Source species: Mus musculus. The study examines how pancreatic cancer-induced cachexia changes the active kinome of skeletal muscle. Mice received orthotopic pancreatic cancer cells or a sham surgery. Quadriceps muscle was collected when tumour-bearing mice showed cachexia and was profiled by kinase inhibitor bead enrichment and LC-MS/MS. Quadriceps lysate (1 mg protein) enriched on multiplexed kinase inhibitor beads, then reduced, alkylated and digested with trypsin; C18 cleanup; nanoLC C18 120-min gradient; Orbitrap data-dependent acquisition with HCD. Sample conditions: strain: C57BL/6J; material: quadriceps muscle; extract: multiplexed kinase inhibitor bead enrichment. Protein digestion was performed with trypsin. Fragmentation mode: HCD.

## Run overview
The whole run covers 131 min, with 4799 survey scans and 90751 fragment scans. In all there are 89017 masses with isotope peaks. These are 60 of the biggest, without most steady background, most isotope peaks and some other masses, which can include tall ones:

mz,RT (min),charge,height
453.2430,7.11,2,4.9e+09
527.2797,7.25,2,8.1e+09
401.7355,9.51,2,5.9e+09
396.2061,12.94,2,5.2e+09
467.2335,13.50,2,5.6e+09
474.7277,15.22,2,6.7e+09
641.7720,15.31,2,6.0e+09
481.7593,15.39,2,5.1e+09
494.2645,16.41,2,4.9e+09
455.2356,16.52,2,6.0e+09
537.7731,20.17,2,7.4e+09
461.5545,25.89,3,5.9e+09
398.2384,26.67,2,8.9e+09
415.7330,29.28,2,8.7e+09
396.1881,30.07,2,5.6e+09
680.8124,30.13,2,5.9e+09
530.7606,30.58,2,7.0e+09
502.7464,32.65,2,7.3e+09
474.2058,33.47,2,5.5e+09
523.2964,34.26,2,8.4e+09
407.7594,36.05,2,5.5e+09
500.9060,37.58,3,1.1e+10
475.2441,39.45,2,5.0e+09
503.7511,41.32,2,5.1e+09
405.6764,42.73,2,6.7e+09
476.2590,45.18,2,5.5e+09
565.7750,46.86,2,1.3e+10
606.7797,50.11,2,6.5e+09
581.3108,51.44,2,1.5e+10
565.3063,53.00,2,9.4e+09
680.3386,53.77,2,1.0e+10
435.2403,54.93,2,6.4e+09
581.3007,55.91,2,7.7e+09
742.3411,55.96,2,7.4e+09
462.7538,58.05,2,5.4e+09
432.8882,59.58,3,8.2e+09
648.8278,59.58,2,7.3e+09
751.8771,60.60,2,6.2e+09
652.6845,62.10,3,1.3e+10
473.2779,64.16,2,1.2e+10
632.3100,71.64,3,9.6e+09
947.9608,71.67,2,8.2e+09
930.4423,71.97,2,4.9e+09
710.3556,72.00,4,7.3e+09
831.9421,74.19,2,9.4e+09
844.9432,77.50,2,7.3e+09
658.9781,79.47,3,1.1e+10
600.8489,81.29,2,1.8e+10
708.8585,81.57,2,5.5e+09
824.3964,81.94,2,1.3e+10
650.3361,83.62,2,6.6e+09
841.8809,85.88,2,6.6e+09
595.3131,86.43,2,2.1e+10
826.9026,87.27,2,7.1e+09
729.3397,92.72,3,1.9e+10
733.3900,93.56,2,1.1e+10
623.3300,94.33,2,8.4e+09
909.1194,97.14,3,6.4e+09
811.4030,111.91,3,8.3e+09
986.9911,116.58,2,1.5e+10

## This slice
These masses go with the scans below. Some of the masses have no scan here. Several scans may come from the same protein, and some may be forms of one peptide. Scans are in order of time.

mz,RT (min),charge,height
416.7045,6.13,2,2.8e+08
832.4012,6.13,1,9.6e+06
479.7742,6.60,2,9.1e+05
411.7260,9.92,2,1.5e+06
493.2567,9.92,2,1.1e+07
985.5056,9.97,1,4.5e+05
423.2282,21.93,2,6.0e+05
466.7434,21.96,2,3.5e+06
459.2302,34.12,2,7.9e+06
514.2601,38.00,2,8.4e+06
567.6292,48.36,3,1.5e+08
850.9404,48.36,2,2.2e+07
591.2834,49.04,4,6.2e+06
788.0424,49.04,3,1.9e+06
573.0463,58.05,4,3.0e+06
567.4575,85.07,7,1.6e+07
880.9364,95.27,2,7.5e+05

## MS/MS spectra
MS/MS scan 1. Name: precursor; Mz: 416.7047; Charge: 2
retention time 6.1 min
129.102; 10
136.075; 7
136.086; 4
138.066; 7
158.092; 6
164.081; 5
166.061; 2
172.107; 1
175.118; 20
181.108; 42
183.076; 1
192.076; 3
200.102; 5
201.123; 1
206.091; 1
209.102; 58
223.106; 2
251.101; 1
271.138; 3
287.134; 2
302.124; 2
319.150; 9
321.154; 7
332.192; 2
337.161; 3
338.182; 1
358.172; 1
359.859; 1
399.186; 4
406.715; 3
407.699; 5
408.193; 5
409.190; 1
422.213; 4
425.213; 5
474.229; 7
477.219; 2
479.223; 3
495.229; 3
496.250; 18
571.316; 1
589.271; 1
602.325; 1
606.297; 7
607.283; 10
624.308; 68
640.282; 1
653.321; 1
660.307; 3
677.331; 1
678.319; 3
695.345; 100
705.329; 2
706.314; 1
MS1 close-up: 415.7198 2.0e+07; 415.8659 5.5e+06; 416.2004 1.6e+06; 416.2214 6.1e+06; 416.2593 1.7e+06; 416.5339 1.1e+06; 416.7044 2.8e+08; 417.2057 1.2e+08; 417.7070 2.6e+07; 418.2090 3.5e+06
First choice: HAQASYR
How sure: 0.99
Also possible: none found
Ion assignments:
129.102; 10 (?)
136.075; 7 (imm. Y)
136.086; 4 (?)
138.066; 7 (?)
158.092; 6 (y1-NH3)
164.081; 5 (?)
166.061; 2 (?)
172.107; 1 (int AQ-CO)
175.118; 20 (y1)
181.108; 42 (a2)
183.076; 1 (?)
192.076; 3 (?)
200.102; 5 (int AQ)
201.123; 1 (?)
206.091; 1 (?)
209.102; 58 (b2)
223.106; 2 (int SY-CO)
251.101; 1 (int SY)
271.138; 3 (int AQA)
287.134; 2 (int QAS)
302.124; 2 (?)
319.150; 9 (b3-H2O)
321.154; 7 (y2-NH3)
332.192; 2 (?)
337.161; 3 (b3)
338.182; 1 (y2)
358.172; 1 (int AQAS)
359.859; 1 (?)
399.186; 4 (?)
406.715; 3 (?)
407.699; 5 (precursor-H2O 2+)
408.193; 5 (b4)
409.190; 1 (?)
422.213; 4 (?)
425.213; 5 (y3)
474.229; 7 (?)
477.219; 2 (b5-H2O)
479.223; 3 (y4-NH3)
495.229; 3 (b5)
496.250; 18 (y4)
571.316; 1 (?)
589.271; 1 (?)
602.325; 1 (?)
606.297; 7 (y5-H2O)
607.283; 10 (y5-NH3)
624.308; 68 (y5)
640.282; 1 (b6-H2O)
653.321; 1 (?)
660.307; 3 (?)
677.331; 1 (y6-H2O)
678.319; 3 (y6-NH3)
695.345; 100 (y6)
705.329; 2 (?)
706.314; 1 (?)

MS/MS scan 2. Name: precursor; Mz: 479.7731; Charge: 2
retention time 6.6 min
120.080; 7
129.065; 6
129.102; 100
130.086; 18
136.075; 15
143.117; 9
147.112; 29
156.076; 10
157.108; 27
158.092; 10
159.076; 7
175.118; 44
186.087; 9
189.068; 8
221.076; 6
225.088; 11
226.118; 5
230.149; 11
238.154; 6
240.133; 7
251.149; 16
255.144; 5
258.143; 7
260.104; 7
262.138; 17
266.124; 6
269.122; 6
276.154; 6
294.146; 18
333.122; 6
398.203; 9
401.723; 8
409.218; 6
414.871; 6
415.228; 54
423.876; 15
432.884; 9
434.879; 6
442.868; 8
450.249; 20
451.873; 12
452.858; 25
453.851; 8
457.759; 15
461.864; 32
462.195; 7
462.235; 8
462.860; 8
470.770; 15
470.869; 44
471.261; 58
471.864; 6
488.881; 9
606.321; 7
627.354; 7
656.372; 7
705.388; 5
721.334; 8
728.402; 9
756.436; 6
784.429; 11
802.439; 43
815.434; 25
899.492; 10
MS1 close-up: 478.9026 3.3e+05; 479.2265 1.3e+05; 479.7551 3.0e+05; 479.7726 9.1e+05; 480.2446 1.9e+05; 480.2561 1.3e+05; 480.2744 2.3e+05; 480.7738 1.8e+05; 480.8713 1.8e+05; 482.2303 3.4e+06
First choice: RPVTTTQR
How sure: 0.98
Also possible: none found
Ion assignments:
120.080; 7 (?)
129.065; 6 (?)
129.102; 100 (?)
130.086; 18 (?)
136.075; 15 (?)
143.117; 9 (?)
147.112; 29 (?)
156.076; 10 (?)
157.108; 27 (y1-H2O)
158.092; 10 (y1-NH3)
159.076; 7 (?)
175.118; 44 (y1)
186.087; 9 (?)
189.068; 8 (?)
221.076; 6 (?)
225.088; 11 (?)
226.118; 5 (?)
230.149; 11 (?)
238.154; 6 (?)
240.133; 7 (?)
251.149; 16 (?)
255.144; 5 (?)
258.143; 7 (?)
260.104; 7 (?)
262.138; 17 (?)
266.124; 6 (?)
269.122; 6 (?)
276.154; 6 (?)
294.146; 18 (?)
333.122; 6 (?)
398.203; 9 (?)
401.723; 8 (y7 2+)
409.218; 6 (?)
414.871; 6 (?)
415.228; 54 (?)
423.876; 15 (?)
432.884; 9 (?)
434.879; 6 (?)
442.868; 8 (?)
450.249; 20 (?)
451.873; 12 (?)
452.858; 25 (?)
453.851; 8 (?)
457.759; 15 (?)
461.864; 32 (?)
462.195; 7 (?)
462.235; 8 (?)
462.860; 8 (?)
470.770; 15 (precursor-H2O 2+)
470.869; 44 (?)
471.261; 58 (precursor-NH3 2+)
471.864; 6 (?)
488.881; 9 (?)
606.321; 7 (y5)
627.354; 7 (?)
656.372; 7 (b6)
705.388; 5 (y6)
721.334; 8 (?)
728.402; 9 (?)
756.436; 6 (a7)
784.429; 11 (b7)
802.439; 43 (y7)
815.434; 25 (?)
899.492; 10 (?)

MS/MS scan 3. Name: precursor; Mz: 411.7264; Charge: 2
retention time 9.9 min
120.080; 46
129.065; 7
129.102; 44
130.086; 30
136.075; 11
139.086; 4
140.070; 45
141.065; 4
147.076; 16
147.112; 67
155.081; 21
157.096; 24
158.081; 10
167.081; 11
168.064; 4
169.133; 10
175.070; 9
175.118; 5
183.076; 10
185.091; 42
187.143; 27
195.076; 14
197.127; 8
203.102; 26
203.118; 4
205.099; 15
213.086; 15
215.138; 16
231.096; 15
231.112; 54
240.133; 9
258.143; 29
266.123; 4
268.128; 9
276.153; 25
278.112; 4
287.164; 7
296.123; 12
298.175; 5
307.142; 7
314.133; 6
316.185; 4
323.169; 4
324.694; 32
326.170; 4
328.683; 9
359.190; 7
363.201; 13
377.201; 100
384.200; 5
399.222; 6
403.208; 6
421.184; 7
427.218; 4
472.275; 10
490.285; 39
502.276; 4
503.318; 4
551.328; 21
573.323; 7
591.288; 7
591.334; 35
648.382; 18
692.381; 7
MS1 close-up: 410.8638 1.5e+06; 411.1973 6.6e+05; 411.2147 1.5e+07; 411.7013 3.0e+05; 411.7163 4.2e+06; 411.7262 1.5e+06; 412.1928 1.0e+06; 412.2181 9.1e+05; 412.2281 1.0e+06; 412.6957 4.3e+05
First choice: SSPPAHVK
How sure: 0.30
Also possible: something unlisted [0.70]
Ion assignments:
120.080; 46 (?)
129.065; 7 (?)
129.102; 44 (y1-H2O)
130.086; 30 (y1-NH3)
136.075; 11 (?)
139.086; 4 (?)
140.070; 45 (?)
141.065; 4 (?)
147.076; 16 (a2)
147.112; 67 (y1)
155.081; 21 (?)
157.096; 24 (?)
158.081; 10 (?)
167.081; 11 (?)
168.064; 4 (?)
169.133; 10 (?)
175.070; 9 (b2)
175.118; 5 (?)
183.076; 10 (?)
185.091; 42 (?)
187.143; 27 (?)
195.076; 14 (?)
197.127; 8 (?)
203.102; 26 (?)
203.118; 4 (?)
205.099; 15 (?)
213.086; 15 (?)
215.138; 16 (?)
231.096; 15 (?)
231.112; 54 (?)
240.133; 9 (?)
258.143; 29 (?)
266.123; 4 (?)
268.128; 9 (?)
276.153; 25 (?)
278.112; 4 (?)
287.164; 7 (?)
296.123; 12 (?)
298.175; 5 (?)
307.142; 7 (?)
314.133; 6 (?)
316.185; 4 (?)
323.169; 4 (?)
324.694; 32 (y6 2+)
326.170; 4 (?)
328.683; 9 (?)
359.190; 7 (?)
363.201; 13 (?)
377.201; 100 (?)
384.200; 5 (?)
399.222; 6 (?)
403.208; 6 (precursor-NH3 2+)
421.184; 7 (?)
427.218; 4 (?)
472.275; 10 (?)
490.285; 39 (?)
502.276; 4 (?)
503.318; 4 (?)
551.328; 21 (y5)
573.323; 7 (?)
591.288; 7 (?)
591.334; 35 (?)
648.382; 18 (y6)
692.381; 7 (?)

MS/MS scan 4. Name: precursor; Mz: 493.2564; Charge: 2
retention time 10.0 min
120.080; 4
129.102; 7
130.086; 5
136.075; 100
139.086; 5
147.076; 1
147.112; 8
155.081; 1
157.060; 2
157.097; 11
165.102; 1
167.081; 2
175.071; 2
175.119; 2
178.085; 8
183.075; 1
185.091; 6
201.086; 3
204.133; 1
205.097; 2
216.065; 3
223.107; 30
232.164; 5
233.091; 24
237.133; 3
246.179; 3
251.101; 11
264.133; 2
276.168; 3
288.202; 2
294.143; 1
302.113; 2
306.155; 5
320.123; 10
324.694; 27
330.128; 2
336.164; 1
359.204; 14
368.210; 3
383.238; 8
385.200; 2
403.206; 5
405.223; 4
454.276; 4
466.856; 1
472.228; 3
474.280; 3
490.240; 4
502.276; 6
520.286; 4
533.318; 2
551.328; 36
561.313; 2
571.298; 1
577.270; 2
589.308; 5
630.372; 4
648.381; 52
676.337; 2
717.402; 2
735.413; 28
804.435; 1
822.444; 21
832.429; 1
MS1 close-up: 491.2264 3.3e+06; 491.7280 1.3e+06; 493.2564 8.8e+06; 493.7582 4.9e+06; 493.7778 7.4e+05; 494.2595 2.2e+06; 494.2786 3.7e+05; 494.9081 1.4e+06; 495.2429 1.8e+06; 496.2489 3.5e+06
First choice: YSSPPAHVK
How sure: 0.99
Also possible: none found
Ion assignments:
120.080; 4 (?)
129.102; 7 (y1-H2O)
130.086; 5 (y1-NH3)
136.075; 100 (imm. Y)
139.086; 5 (?)
147.076; 1 (int SS-CO)
147.112; 8 (y1)
155.081; 1 (?)
157.060; 2 (int SS-H2O)
157.097; 11 (int SP-CO)
165.102; 1 (?)
167.081; 2 (int SP-H2O)
175.071; 2 (int SS)
175.119; 2 (?)
178.085; 8 (?)
183.075; 1 (?)
185.091; 6 (int SP)
201.086; 3 (?)
204.133; 1 (?)
205.097; 2 (?)
216.065; 3 (?)
223.107; 30 (a2)
232.164; 5 (?)
233.091; 24 (b2-H2O)
237.133; 3 (int HV)
246.179; 3 (y2)
251.101; 11 (b2)
264.133; 2 (?)
276.168; 3 (y5 2+)
288.202; 2 (?)
294.143; 1 (?)
302.113; 2 (?)
306.155; 5 (int PAH)
320.123; 10 (b3-H2O)
324.694; 27 (y6 2+)
330.128; 2 (?)
336.164; 1 (?)
359.204; 14 (y7-H2O 2+)
368.210; 3 (y7 2+)
383.238; 8 (y3)
385.200; 2 (?)
403.206; 5 (int PPAH)
405.223; 4 (int PAHV)
454.276; 4 (y4)
466.856; 1 (?)
472.228; 3 (?)
474.280; 3 (?)
490.240; 4 (?)
502.276; 6 (int PPAHV)
520.286; 4 (?)
533.318; 2 (?)
551.328; 36 (y5)
561.313; 2 (?)
571.298; 1 (?)
577.270; 2 (?)
589.308; 5 (?)
630.372; 4 (?)
648.381; 52 (y6)
676.337; 2 (?)
717.402; 2 (y7-H2O)
735.413; 28 (y7)
804.435; 1 (y8-H2O)
822.444; 21 (y8)
832.429; 1 (?)

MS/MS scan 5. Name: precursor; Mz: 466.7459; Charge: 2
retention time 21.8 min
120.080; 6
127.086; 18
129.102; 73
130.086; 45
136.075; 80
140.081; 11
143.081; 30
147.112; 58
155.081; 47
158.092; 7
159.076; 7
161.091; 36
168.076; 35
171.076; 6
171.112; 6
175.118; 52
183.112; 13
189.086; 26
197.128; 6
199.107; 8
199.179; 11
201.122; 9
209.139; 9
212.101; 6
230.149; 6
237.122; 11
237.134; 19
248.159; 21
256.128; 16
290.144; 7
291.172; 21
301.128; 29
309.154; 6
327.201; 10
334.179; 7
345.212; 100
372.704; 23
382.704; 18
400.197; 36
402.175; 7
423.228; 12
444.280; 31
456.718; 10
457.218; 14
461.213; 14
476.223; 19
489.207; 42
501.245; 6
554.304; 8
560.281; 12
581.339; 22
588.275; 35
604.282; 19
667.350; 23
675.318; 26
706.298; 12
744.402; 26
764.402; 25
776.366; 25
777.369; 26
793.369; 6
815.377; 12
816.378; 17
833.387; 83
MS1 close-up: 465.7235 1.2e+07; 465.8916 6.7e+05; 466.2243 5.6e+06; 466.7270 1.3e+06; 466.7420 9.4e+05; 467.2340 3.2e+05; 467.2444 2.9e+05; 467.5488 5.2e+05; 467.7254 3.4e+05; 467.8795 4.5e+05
First choice: STYHVPTK
How sure: 0.99
Also possible: none found
Ion assignments:
120.080; 6 (?)
127.086; 18 (?)
129.102; 73 (y1-H2O)
130.086; 45 (y1-NH3)
136.075; 80 (imm. Y)
140.081; 11 (?)
143.081; 30 (?)
147.112; 58 (y1)
155.081; 47 (?)
158.092; 7 (?)
159.076; 7 (?)
161.091; 36 (a2)
168.076; 35 (?)
171.076; 6 (b2-H2O)
171.112; 6 (int PT-CO)
175.118; 52 (?)
183.112; 13 (?)
189.086; 26 (b2)
197.128; 6 (int VP)
199.107; 8 (int PT)
199.179; 11 (?)
201.122; 9 (?)
209.139; 9 (int HV-CO)
212.101; 6 (?)
230.149; 6 (y2-H2O)
237.122; 11 (?)
237.134; 19 (int HV)
248.159; 21 (y2)
256.128; 16 (?)
290.144; 7 (?)
291.172; 21 (y5 2+)
301.128; 29 (int YH)
309.154; 6 (?)
327.201; 10 (y3-H2O)
334.179; 7 (?)
345.212; 100 (y3)
372.704; 23 (y6 2+)
382.704; 18 (?)
400.197; 36 (int YHV)
402.175; 7 (int TYH)
423.228; 12 (y7 2+)
444.280; 31 (y4)
456.718; 10 (?)
457.218; 14 (?)
461.213; 14 (a4)
476.223; 19 (?)
489.207; 42 (b4)
501.245; 6 (int TYHV)
554.304; 8 (?)
560.281; 12 (a5)
581.339; 22 (y5)
588.275; 35 (b5)
604.282; 19 (?)
667.350; 23 (?)
675.318; 26 (?)
706.298; 12 (?)
744.402; 26 (y6)
764.402; 25 (?)
776.366; 25 (?)
777.369; 26 (?)
793.369; 6 (?)
815.377; 12 (?)
816.378; 17 (?)
833.387; 83 (?)

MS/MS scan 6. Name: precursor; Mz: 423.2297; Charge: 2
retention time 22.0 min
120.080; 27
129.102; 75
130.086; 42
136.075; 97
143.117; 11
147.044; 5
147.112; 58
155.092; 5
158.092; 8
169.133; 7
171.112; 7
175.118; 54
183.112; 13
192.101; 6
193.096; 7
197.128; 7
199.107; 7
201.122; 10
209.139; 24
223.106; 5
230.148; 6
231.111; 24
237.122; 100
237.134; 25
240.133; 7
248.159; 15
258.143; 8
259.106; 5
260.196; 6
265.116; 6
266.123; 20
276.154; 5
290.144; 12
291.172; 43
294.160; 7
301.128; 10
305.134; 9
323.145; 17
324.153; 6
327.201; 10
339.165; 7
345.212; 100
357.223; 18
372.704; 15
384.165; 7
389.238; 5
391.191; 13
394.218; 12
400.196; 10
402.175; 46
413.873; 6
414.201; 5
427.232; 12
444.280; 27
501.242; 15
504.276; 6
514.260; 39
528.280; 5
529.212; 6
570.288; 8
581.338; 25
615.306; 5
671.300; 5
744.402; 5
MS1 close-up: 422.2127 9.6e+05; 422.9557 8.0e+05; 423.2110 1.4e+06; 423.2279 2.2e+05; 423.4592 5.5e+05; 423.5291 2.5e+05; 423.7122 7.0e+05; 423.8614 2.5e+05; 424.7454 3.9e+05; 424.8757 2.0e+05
Relative to scan 5, this peptide measures about 87.03 Da lighter. The two peak together, so the shorter may have broken off the longer in the ion source. The peaks in common include scan 5's y1, y2, y3, y4, y5, y5 2+, y6 and y6 2+. Moved by the same mass: scan 5's b4 to 402.175 (b3 here), b5 to 501.242 (b4 here).
First choice: TYHVPTK
How sure: 0.99
Also possible: none found
Ion assignments:
120.080; 27 (?)
129.102; 75 (y1-H2O)
130.086; 42 (y1-NH3)
136.075; 97 (imm. Y)
143.117; 11 (?)
147.044; 5 (?)
147.112; 58 (y1)
155.092; 5 (?)
158.092; 8 (?)
169.133; 7 (int VP-CO)
171.112; 7 (int PT-CO)
175.118; 54 (?)
183.112; 13 (?)
192.101; 6 (?)
193.096; 7 (?)
197.128; 7 (int VP)
199.107; 7 (int PT)
201.122; 10 (?)
209.139; 24 (int HV-CO)
223.106; 5 (?)
230.148; 6 (y2-H2O)
231.111; 24 (?)
237.122; 100 (a2)
237.134; 25 (int HV)
240.133; 7 (?)
248.159; 15 (y2)
258.143; 8 (?)
259.106; 5 (?)
260.196; 6 (?)
265.116; 6 (b2)
266.123; 20 (?)
276.154; 5 (?)
290.144; 12 (?)
291.172; 43 (y5 2+)
294.160; 7 (?)
301.128; 10 (int YH)
305.134; 9 (?)
323.145; 17 (?)
324.153; 6 (?)
327.201; 10 (y3-H2O)
339.165; 7 (?)
345.212; 100 (y3)
357.223; 18 (?)
372.704; 15 (y6 2+)
384.165; 7 (b3-H2O)
389.238; 5 (?)
391.191; 13 (?)
394.218; 12 (?)
400.196; 10 (int YHV)
402.175; 46 (b3)
413.873; 6 (?)
414.201; 5 (?)
427.232; 12 (?)
444.280; 27 (y4)
501.242; 15 (b4)
504.276; 6 (?)
514.260; 39 (?)
528.280; 5 (?)
529.212; 6 (?)
570.288; 8 (?)
581.338; 25 (y5)
615.306; 5 (?)
671.300; 5 (?)
744.402; 5 (y6)

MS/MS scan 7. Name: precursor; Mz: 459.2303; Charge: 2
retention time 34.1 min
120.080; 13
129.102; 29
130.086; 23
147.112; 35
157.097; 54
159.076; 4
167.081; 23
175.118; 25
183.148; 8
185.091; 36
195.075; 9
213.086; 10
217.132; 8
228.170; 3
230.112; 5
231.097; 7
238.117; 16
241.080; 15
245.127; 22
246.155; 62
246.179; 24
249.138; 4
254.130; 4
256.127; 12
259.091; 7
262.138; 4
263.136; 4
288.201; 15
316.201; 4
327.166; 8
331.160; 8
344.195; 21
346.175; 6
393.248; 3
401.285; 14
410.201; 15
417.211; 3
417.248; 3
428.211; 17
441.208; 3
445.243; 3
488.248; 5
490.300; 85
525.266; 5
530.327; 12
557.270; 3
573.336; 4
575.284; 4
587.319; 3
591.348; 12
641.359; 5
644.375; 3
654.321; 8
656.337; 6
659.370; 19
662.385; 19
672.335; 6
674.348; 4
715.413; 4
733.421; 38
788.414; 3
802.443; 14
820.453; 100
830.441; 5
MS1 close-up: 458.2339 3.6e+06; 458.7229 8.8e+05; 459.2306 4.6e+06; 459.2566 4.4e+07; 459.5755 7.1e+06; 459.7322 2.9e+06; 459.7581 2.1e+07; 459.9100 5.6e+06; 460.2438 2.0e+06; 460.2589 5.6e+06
First choice: EEEELLR
How sure: 0.90
Also possible: none found
Ion assignments:
120.080; 13 (?)
129.102; 29 (?)
130.086; 23 (?)
147.112; 35 (?)
157.097; 54 (?)
159.076; 4 (?)
167.081; 23 (?)
175.118; 25 (y1)
183.148; 8 (?)
185.091; 36 (?)
195.075; 9 (?)
213.086; 10 (?)
217.132; 8 (?)
228.170; 3 (?)
230.112; 5 (?)
231.097; 7 (a2)
238.117; 16 (?)
241.080; 15 (b2-H2O)
245.127; 22 (?)
246.155; 62 (?)
246.179; 24 (?)
249.138; 4 (?)
254.130; 4 (?)
256.127; 12 (?)
259.091; 7 (b2)
262.138; 4 (?)
263.136; 4 (?)
288.201; 15 (y2)
316.201; 4 (?)
327.166; 8 (?)
331.160; 8 (?)
344.195; 21 (?)
346.175; 6 (?)
393.248; 3 (?)
401.285; 14 (y3)
410.201; 15 (?)
417.211; 3 (?)
417.248; 3 (?)
428.211; 17 (?)
441.208; 3 (?)
445.243; 3 (?)
488.248; 5 (?)
490.300; 85 (?)
525.266; 5 (?)
530.327; 12 (y4)
557.270; 3 (?)
573.336; 4 (?)
575.284; 4 (?)
587.319; 3 (?)
591.348; 12 (?)
641.359; 5 (y5-H2O)
644.375; 3 (?)
654.321; 8 (?)
656.337; 6 (?)
659.370; 19 (y5)
662.385; 19 (?)
672.335; 6 (?)
674.348; 4 (?)
715.413; 4 (?)
733.421; 38 (?)
788.414; 3 (y6)
802.443; 14 (?)
820.453; 100 (?)
830.441; 5 (?)

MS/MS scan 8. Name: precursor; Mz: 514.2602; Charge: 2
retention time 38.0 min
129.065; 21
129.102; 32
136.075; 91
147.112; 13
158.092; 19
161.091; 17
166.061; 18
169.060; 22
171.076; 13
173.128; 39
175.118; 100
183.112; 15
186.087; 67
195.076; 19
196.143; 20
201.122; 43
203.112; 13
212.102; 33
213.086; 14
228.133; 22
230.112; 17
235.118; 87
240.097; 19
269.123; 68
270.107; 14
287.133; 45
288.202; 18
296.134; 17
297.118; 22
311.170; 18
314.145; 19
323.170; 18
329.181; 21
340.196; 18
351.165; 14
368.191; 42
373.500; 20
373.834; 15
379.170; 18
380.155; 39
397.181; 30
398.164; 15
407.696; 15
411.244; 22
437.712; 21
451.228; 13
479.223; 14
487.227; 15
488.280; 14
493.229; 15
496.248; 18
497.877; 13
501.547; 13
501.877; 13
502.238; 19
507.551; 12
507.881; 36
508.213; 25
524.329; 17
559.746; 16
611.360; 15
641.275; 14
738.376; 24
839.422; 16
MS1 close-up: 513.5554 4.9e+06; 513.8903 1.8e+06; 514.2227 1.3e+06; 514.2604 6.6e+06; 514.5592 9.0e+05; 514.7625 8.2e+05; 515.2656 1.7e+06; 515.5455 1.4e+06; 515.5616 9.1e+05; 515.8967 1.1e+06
First choice: TSTSYAELR
How sure: 0.90
Also possible: none found
Ion assignments:
129.065; 21 (?)
129.102; 32 (?)
136.075; 91 (imm. Y)
147.112; 13 (?)
158.092; 19 (y1-NH3)
161.091; 17 (a2)
166.061; 18 (?)
169.060; 22 (?)
171.076; 13 (b2-H2O)
173.128; 39 (?)
175.118; 100 (y1)
183.112; 15 (?)
186.087; 67 (?)
195.076; 19 (?)
196.143; 20 (?)
201.122; 43 (?)
203.112; 13 (?)
212.102; 33 (?)
213.086; 14 (?)
228.133; 22 (?)
230.112; 17 (?)
235.118; 87 (?)
240.097; 19 (?)
269.123; 68 (?)
270.107; 14 (?)
287.133; 45 (?)
288.202; 18 (y2)
296.134; 17 (?)
297.118; 22 (?)
311.170; 18 (?)
314.145; 19 (?)
323.170; 18 (?)
329.181; 21 (?)
340.196; 18 (?)
351.165; 14 (?)
368.191; 42 (?)
373.500; 20 (?)
373.834; 15 (?)
379.170; 18 (?)
380.155; 39 (?)
397.181; 30 (?)
398.164; 15 (?)
407.696; 15 (?)
411.244; 22 (?)
437.712; 21 (?)
451.228; 13 (?)
479.223; 14 (?)
487.227; 15 (?)
488.280; 14 (y4)
493.229; 15 (?)
496.248; 18 (?)
497.877; 13 (?)
501.547; 13 (?)
501.877; 13 (?)
502.238; 19 (?)
507.551; 12 (?)
507.881; 36 (?)
508.213; 25 (?)
524.329; 17 (?)
559.746; 16 (?)
611.360; 15 (?)
641.275; 14 (?)
738.376; 24 (y6)
839.422; 16 (y7)

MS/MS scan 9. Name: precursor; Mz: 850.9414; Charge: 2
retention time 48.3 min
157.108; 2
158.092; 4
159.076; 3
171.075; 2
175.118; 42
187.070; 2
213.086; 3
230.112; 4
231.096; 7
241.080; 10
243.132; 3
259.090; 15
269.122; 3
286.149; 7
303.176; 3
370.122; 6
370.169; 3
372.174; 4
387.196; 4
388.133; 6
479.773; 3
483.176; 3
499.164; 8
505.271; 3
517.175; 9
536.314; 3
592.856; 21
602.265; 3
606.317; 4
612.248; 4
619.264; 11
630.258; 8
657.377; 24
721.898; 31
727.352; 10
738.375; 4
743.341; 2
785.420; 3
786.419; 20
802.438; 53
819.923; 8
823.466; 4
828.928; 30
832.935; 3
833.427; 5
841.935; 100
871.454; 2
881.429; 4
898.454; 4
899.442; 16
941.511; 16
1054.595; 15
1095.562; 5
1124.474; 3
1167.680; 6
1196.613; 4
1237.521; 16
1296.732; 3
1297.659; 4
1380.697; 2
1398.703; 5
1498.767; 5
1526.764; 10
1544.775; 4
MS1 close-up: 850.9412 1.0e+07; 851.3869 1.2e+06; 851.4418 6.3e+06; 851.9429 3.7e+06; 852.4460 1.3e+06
Against scan 2, this peptide measures about 742.34 Da heavier. Recurring here: that scan's y1, y5 and y7. Moved by the same mass: that scan's b6 to 1398.703 (b12 here), b7 to 1526.764 (b13 here).
First choice: EEEELLRPVTTTQR
How sure: 0.99
Also possible: none found
Ion assignments:
157.108; 2 (y1-H2O)
158.092; 4 (y1-NH3)
159.076; 3 (?)
171.075; 2 (?)
175.118; 42 (y1)
187.070; 2 (?)
213.086; 3 (?)
230.112; 4 (int TQ)
231.096; 7 (a2)
241.080; 10 (b2-H2O)
243.132; 3 (int EL)
259.090; 15 (b2)
269.122; 3 (?)
286.149; 7 (y2-NH3)
303.176; 3 (y2)
370.122; 6 (b3-H2O)
370.169; 3 (?)
372.174; 4 (int EEL)
387.196; 4 (y3-NH3)
388.133; 6 (b3)
479.773; 3 (y8 2+)
483.176; 3 (?)
499.164; 8 (b4-H2O)
505.271; 3 (y4)
517.175; 9 (b4)
536.314; 3 (y9 2+)
592.856; 21 (y10 2+)
602.265; 3 (a5)
606.317; 4 (y5)
612.248; 4 (b5-H2O)
619.264; 11 (?)
630.258; 8 (b5)
657.377; 24 (y11 2+)
721.898; 31 (y12 2+)
727.352; 10 (?)
738.375; 4 (?)
743.341; 2 (b6)
785.420; 3 (?)
786.419; 20 (y13 2+)
802.438; 53 (y7)
819.923; 8 (?)
823.466; 4 (?)
828.928; 30 (?)
832.935; 3 (?)
833.427; 5 (?)
841.935; 100 (precursor-H2O 2+)
871.454; 2 (?)
881.429; 4 (b7-H2O)
898.454; 4 (?)
899.442; 16 (b7)
941.511; 16 (y8-NH3)
1054.595; 15 (y9-NH3)
1095.562; 5 (b9)
1124.474; 3 (?)
1167.680; 6 (y10-NH3)
1196.613; 4 (b10)
1237.521; 16 (?)
1296.732; 3 (y11-NH3)
1297.659; 4 (b11)
1380.697; 2 (b12-H2O)
1398.703; 5 (b12)
1498.767; 5 (a13)
1526.764; 10 (b13)
1544.775; 4 (?)

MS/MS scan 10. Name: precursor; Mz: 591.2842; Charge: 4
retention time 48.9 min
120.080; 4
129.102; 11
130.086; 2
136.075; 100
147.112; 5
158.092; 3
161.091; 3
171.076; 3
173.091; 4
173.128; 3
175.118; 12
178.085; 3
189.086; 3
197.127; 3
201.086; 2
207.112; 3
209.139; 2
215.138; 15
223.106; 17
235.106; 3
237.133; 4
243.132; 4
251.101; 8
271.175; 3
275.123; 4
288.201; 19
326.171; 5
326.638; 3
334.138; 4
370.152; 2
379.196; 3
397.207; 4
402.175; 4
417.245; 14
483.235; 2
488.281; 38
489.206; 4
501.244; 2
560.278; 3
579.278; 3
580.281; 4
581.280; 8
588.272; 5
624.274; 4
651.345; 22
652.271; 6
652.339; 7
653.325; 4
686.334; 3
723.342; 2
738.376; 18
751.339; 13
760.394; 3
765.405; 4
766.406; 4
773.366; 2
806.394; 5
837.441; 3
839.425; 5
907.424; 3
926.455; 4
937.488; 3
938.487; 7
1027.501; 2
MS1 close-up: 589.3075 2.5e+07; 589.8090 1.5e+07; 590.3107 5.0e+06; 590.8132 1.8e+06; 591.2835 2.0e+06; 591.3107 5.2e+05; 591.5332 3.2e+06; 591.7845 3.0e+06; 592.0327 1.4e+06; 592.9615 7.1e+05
Compared with scan 8, the neutral mass is about 1334.60 Da heavier. Shared peaks include scan 8's y1, y2, y4, y6 and y7.
First choice: YSTYHVPTKEETSTSYAELR
How sure: 0.99
Also possible: none found
Ion assignments:
120.080; 4 (?)
129.102; 11 (?)
130.086; 2 (?)
136.075; 100 (imm. Y)
147.112; 5 (?)
158.092; 3 (y1-NH3)
161.091; 3 (int ST-CO)
171.076; 3 (int ST-H2O)
173.091; 4 (int AE-CO)
173.128; 3 (?)
175.118; 12 (y1)
178.085; 3 (?)
189.086; 3 (int ST)
197.127; 3 (int VP)
201.086; 2 (int AE)
207.112; 3 (int YA-CO)
209.139; 2 (int HV-CO)
215.138; 15 (int EL-CO)
223.106; 17 (a2)
235.106; 3 (int YA)
237.133; 4 (int HV)
243.132; 4 (int EL)
251.101; 8 (b2)
271.175; 3 (y2-NH3)
275.123; 4 (?)
288.201; 19 (y2)
326.171; 5 (?)
326.638; 3 (b5 2+)
334.138; 4 (b3-H2O)
370.152; 2 (?)
379.196; 3 (?)
397.207; 4 (?)
402.175; 4 (int TYH)
417.245; 14 (y3)
483.235; 2 (?)
488.281; 38 (y4)
489.206; 4 (int STYH)
501.244; 2 (int TYHV)
560.278; 3 (?)
579.278; 3 (?)
580.281; 4 (?)
581.280; 8 (?)
588.272; 5 (?)
624.274; 4 (a5)
651.345; 22 (y5)
652.271; 6 (b5)
652.339; 7 (?)
653.325; 4 (?)
686.334; 3 (int PTKEET)
723.342; 2 (a6)
738.376; 18 (y6)
751.339; 13 (b6)
760.394; 3 (?)
765.405; 4 (?)
766.406; 4 (?)
773.366; 2 (?)
806.394; 5 (y14 2+)
837.441; 3 (?)
839.425; 5 (y7)
907.424; 3 (?)
926.455; 4 (y8)
937.488; 3 (?)
938.487; 7 (?)
1027.501; 2 (y9)

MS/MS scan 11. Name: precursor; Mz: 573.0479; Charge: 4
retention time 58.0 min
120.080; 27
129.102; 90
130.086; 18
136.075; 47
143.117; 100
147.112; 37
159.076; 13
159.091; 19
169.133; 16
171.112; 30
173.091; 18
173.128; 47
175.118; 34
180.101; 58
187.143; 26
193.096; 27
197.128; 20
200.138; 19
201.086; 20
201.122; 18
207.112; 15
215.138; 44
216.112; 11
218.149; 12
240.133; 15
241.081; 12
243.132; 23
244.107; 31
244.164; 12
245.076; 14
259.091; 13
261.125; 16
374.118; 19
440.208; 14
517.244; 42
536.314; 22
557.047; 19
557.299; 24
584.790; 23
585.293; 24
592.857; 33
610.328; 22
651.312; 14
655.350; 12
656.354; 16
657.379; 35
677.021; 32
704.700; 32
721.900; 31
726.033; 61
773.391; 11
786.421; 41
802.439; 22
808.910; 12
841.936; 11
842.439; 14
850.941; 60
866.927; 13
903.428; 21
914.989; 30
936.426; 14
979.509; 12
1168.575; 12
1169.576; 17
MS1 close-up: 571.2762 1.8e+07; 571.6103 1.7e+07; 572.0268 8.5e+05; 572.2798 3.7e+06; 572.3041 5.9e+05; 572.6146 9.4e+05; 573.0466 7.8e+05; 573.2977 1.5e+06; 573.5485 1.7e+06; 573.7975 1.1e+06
Against scan 9, the neutral mass is about 588.29 Da heavier. Shared peaks include that scan's y1, y7, y9 2+, y10 2+, y11 2+, y12 2+ and y13 2+.
First choice: IM(+15.99)AEKEEEELLRPVTTTQR
How sure: 0.99
Also possible: none found
Ion assignments:
120.080; 27 (?)
129.102; 90 (?)
130.086; 18 (?)
136.075; 47 (?)
143.117; 100 (?)
147.112; 37 (?)
159.076; 13 (?)
159.091; 19 (?)
169.133; 16 (?)
171.112; 30 (?)
173.091; 18 (?)
173.128; 47 (?)
175.118; 34 (y1)
180.101; 58 (?)
187.143; 26 (?)
193.096; 27 (?)
197.128; 20 (b2-CH4SO)
200.138; 19 (?)
201.086; 20 (?)
201.122; 18 (?)
207.112; 15 (?)
215.138; 44 (?)
216.112; 11 (?)
218.149; 12 (?)
240.133; 15 (?)
241.081; 12 (?)
243.132; 23 (?)
244.107; 31 (?)
244.164; 12 (?)
245.076; 14 (?)
259.091; 13 (?)
261.125; 16 (b2)
374.118; 19 (?)
440.208; 14 (?)
517.244; 42 (?)
536.314; 22 (y9 2+)
557.047; 19 (precursor-CH4SO 4+)
557.299; 24 (precursor-CH4SO 4+ isotope)
584.790; 23 (?)
585.293; 24 (?)
592.857; 33 (y10 2+)
610.328; 22 (y15 3+)
651.312; 14 (?)
655.350; 12 (?)
656.354; 16 (?)
657.379; 35 (y11 2+)
677.021; 32 (y17 3+)
704.700; 32 (?)
721.900; 31 (y12 2+)
726.033; 61 (y18 3+)
773.391; 11 (?)
786.421; 41 (y13 2+)
802.439; 22 (y7)
808.910; 12 (?)
841.936; 11 (y14-H2O 2+)
842.439; 14 (b14 2+)
850.941; 60 (y14 2+)
866.927; 13 (?)
903.428; 21 (?)
914.989; 30 (y15 2+)
936.426; 14 (?)
979.509; 12 (y16 2+)
1168.575; 12 (?)
1169.576; 17 (?)

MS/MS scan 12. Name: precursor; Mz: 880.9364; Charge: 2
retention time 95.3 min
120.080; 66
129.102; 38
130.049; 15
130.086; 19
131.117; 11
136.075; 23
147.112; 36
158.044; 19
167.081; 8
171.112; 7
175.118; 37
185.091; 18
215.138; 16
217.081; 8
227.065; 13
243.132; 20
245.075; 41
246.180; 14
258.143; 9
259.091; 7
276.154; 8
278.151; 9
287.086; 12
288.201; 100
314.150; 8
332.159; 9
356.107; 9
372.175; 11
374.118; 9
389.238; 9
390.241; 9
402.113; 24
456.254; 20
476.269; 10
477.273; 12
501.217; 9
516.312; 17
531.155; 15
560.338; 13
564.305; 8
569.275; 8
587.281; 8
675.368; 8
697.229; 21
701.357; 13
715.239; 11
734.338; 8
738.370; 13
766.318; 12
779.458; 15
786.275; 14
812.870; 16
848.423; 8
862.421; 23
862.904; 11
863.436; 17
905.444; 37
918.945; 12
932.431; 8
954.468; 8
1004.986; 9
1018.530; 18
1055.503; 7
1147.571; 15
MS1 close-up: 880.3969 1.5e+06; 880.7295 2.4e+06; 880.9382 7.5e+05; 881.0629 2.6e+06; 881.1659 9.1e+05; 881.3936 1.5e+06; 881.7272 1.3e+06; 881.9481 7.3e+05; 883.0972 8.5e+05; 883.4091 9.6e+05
First choice: LEEELELGFSASPPSR
How sure: 0.99
Also possible: none found
Ion assignments:
120.080; 66 (imm. F)
129.102; 38 (?)
130.049; 15 (?)
130.086; 19 (?)
131.117; 11 (?)
136.075; 23 (?)
147.112; 36 (?)
158.044; 19 (?)
167.081; 8 (?)
171.112; 7 (?)
175.118; 37 (y1)
185.091; 18 (?)
215.138; 16 (a2)
217.081; 8 (?)
227.065; 13 (?)
243.132; 20 (b2)
245.075; 41 (?)
246.180; 14 (?)
258.143; 9 (?)
259.091; 7 (?)
276.154; 8 (?)
278.151; 9 (?)
287.086; 12 (?)
288.201; 100 (?)
314.150; 8 (?)
332.159; 9 (?)
356.107; 9 (?)
372.175; 11 (b3)
374.118; 9 (?)
389.238; 9 (?)
390.241; 9 (?)
402.113; 24 (?)
456.254; 20 (y4)
476.269; 10 (?)
477.273; 12 (?)
501.217; 9 (b4)
516.312; 17 (?)
531.155; 15 (?)
560.338; 13 (?)
564.305; 8 (?)
569.275; 8 (?)
587.281; 8 (?)
675.368; 8 (?)
697.229; 21 (?)
701.357; 13 (y7)
715.239; 11 (?)
734.338; 8 (?)
738.370; 13 (?)
766.318; 12 (?)
779.458; 15 (?)
786.275; 14 (?)
812.870; 16 (?)
848.423; 8 (y8)
862.421; 23 (?)
862.904; 11 (?)
863.436; 17 (?)
905.444; 37 (y9)
918.945; 12 (?)
932.431; 8 (?)
954.468; 8 (?)
1004.986; 9 (?)
1018.530; 18 (y10)
1055.503; 7 (?)
1147.571; 15 (?)

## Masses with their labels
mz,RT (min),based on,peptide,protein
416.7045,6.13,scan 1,HAQASYR,Ttn
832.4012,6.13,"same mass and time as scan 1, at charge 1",HAQASYR,Ttn
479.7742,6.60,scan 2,RPVTTTQR,Ttn
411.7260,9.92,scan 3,SSPPAHVK (only a guess),"Ttn, if the peptide is right"
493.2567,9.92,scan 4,YSSPPAHVK,Ttn
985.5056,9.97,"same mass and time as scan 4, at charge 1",YSSPPAHVK,Ttn
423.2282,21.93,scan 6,TYHVPTK,Ttn
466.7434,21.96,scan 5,STYHVPTK,Ttn
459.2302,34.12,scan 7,EEEELLR,Ttn (or a close relative)
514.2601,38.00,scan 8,TSTSYAELR,Ttn
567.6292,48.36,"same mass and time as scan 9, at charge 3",EEEELLRPVTTTQR,Ttn
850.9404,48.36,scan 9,EEEELLRPVTTTQR,Ttn
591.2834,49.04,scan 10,YSTYHVPTKEETSTSYAELR,Ttn
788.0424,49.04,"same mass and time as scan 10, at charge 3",YSTYHVPTKEETSTSYAELR,Ttn
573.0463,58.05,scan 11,IM(+15.99)AEKEEEELLRPVTTTQR,Ttn
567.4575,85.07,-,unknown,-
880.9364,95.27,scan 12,LEEELELGFSASPPSR,Ttn

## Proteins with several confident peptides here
- Scans 1, 2, 4, 5, 6, 7, 8, 9, 10, 11 and 12: 11 peptides of Titin (Ttn, A2ASS6). These scans cover residues 33904-33919, 33931-33939, 33949-33968, 33971-33977 and 33985-34003 of its 35213 residues. 1 of the peptides could also come from a close relative. Scan 3 may belong here too.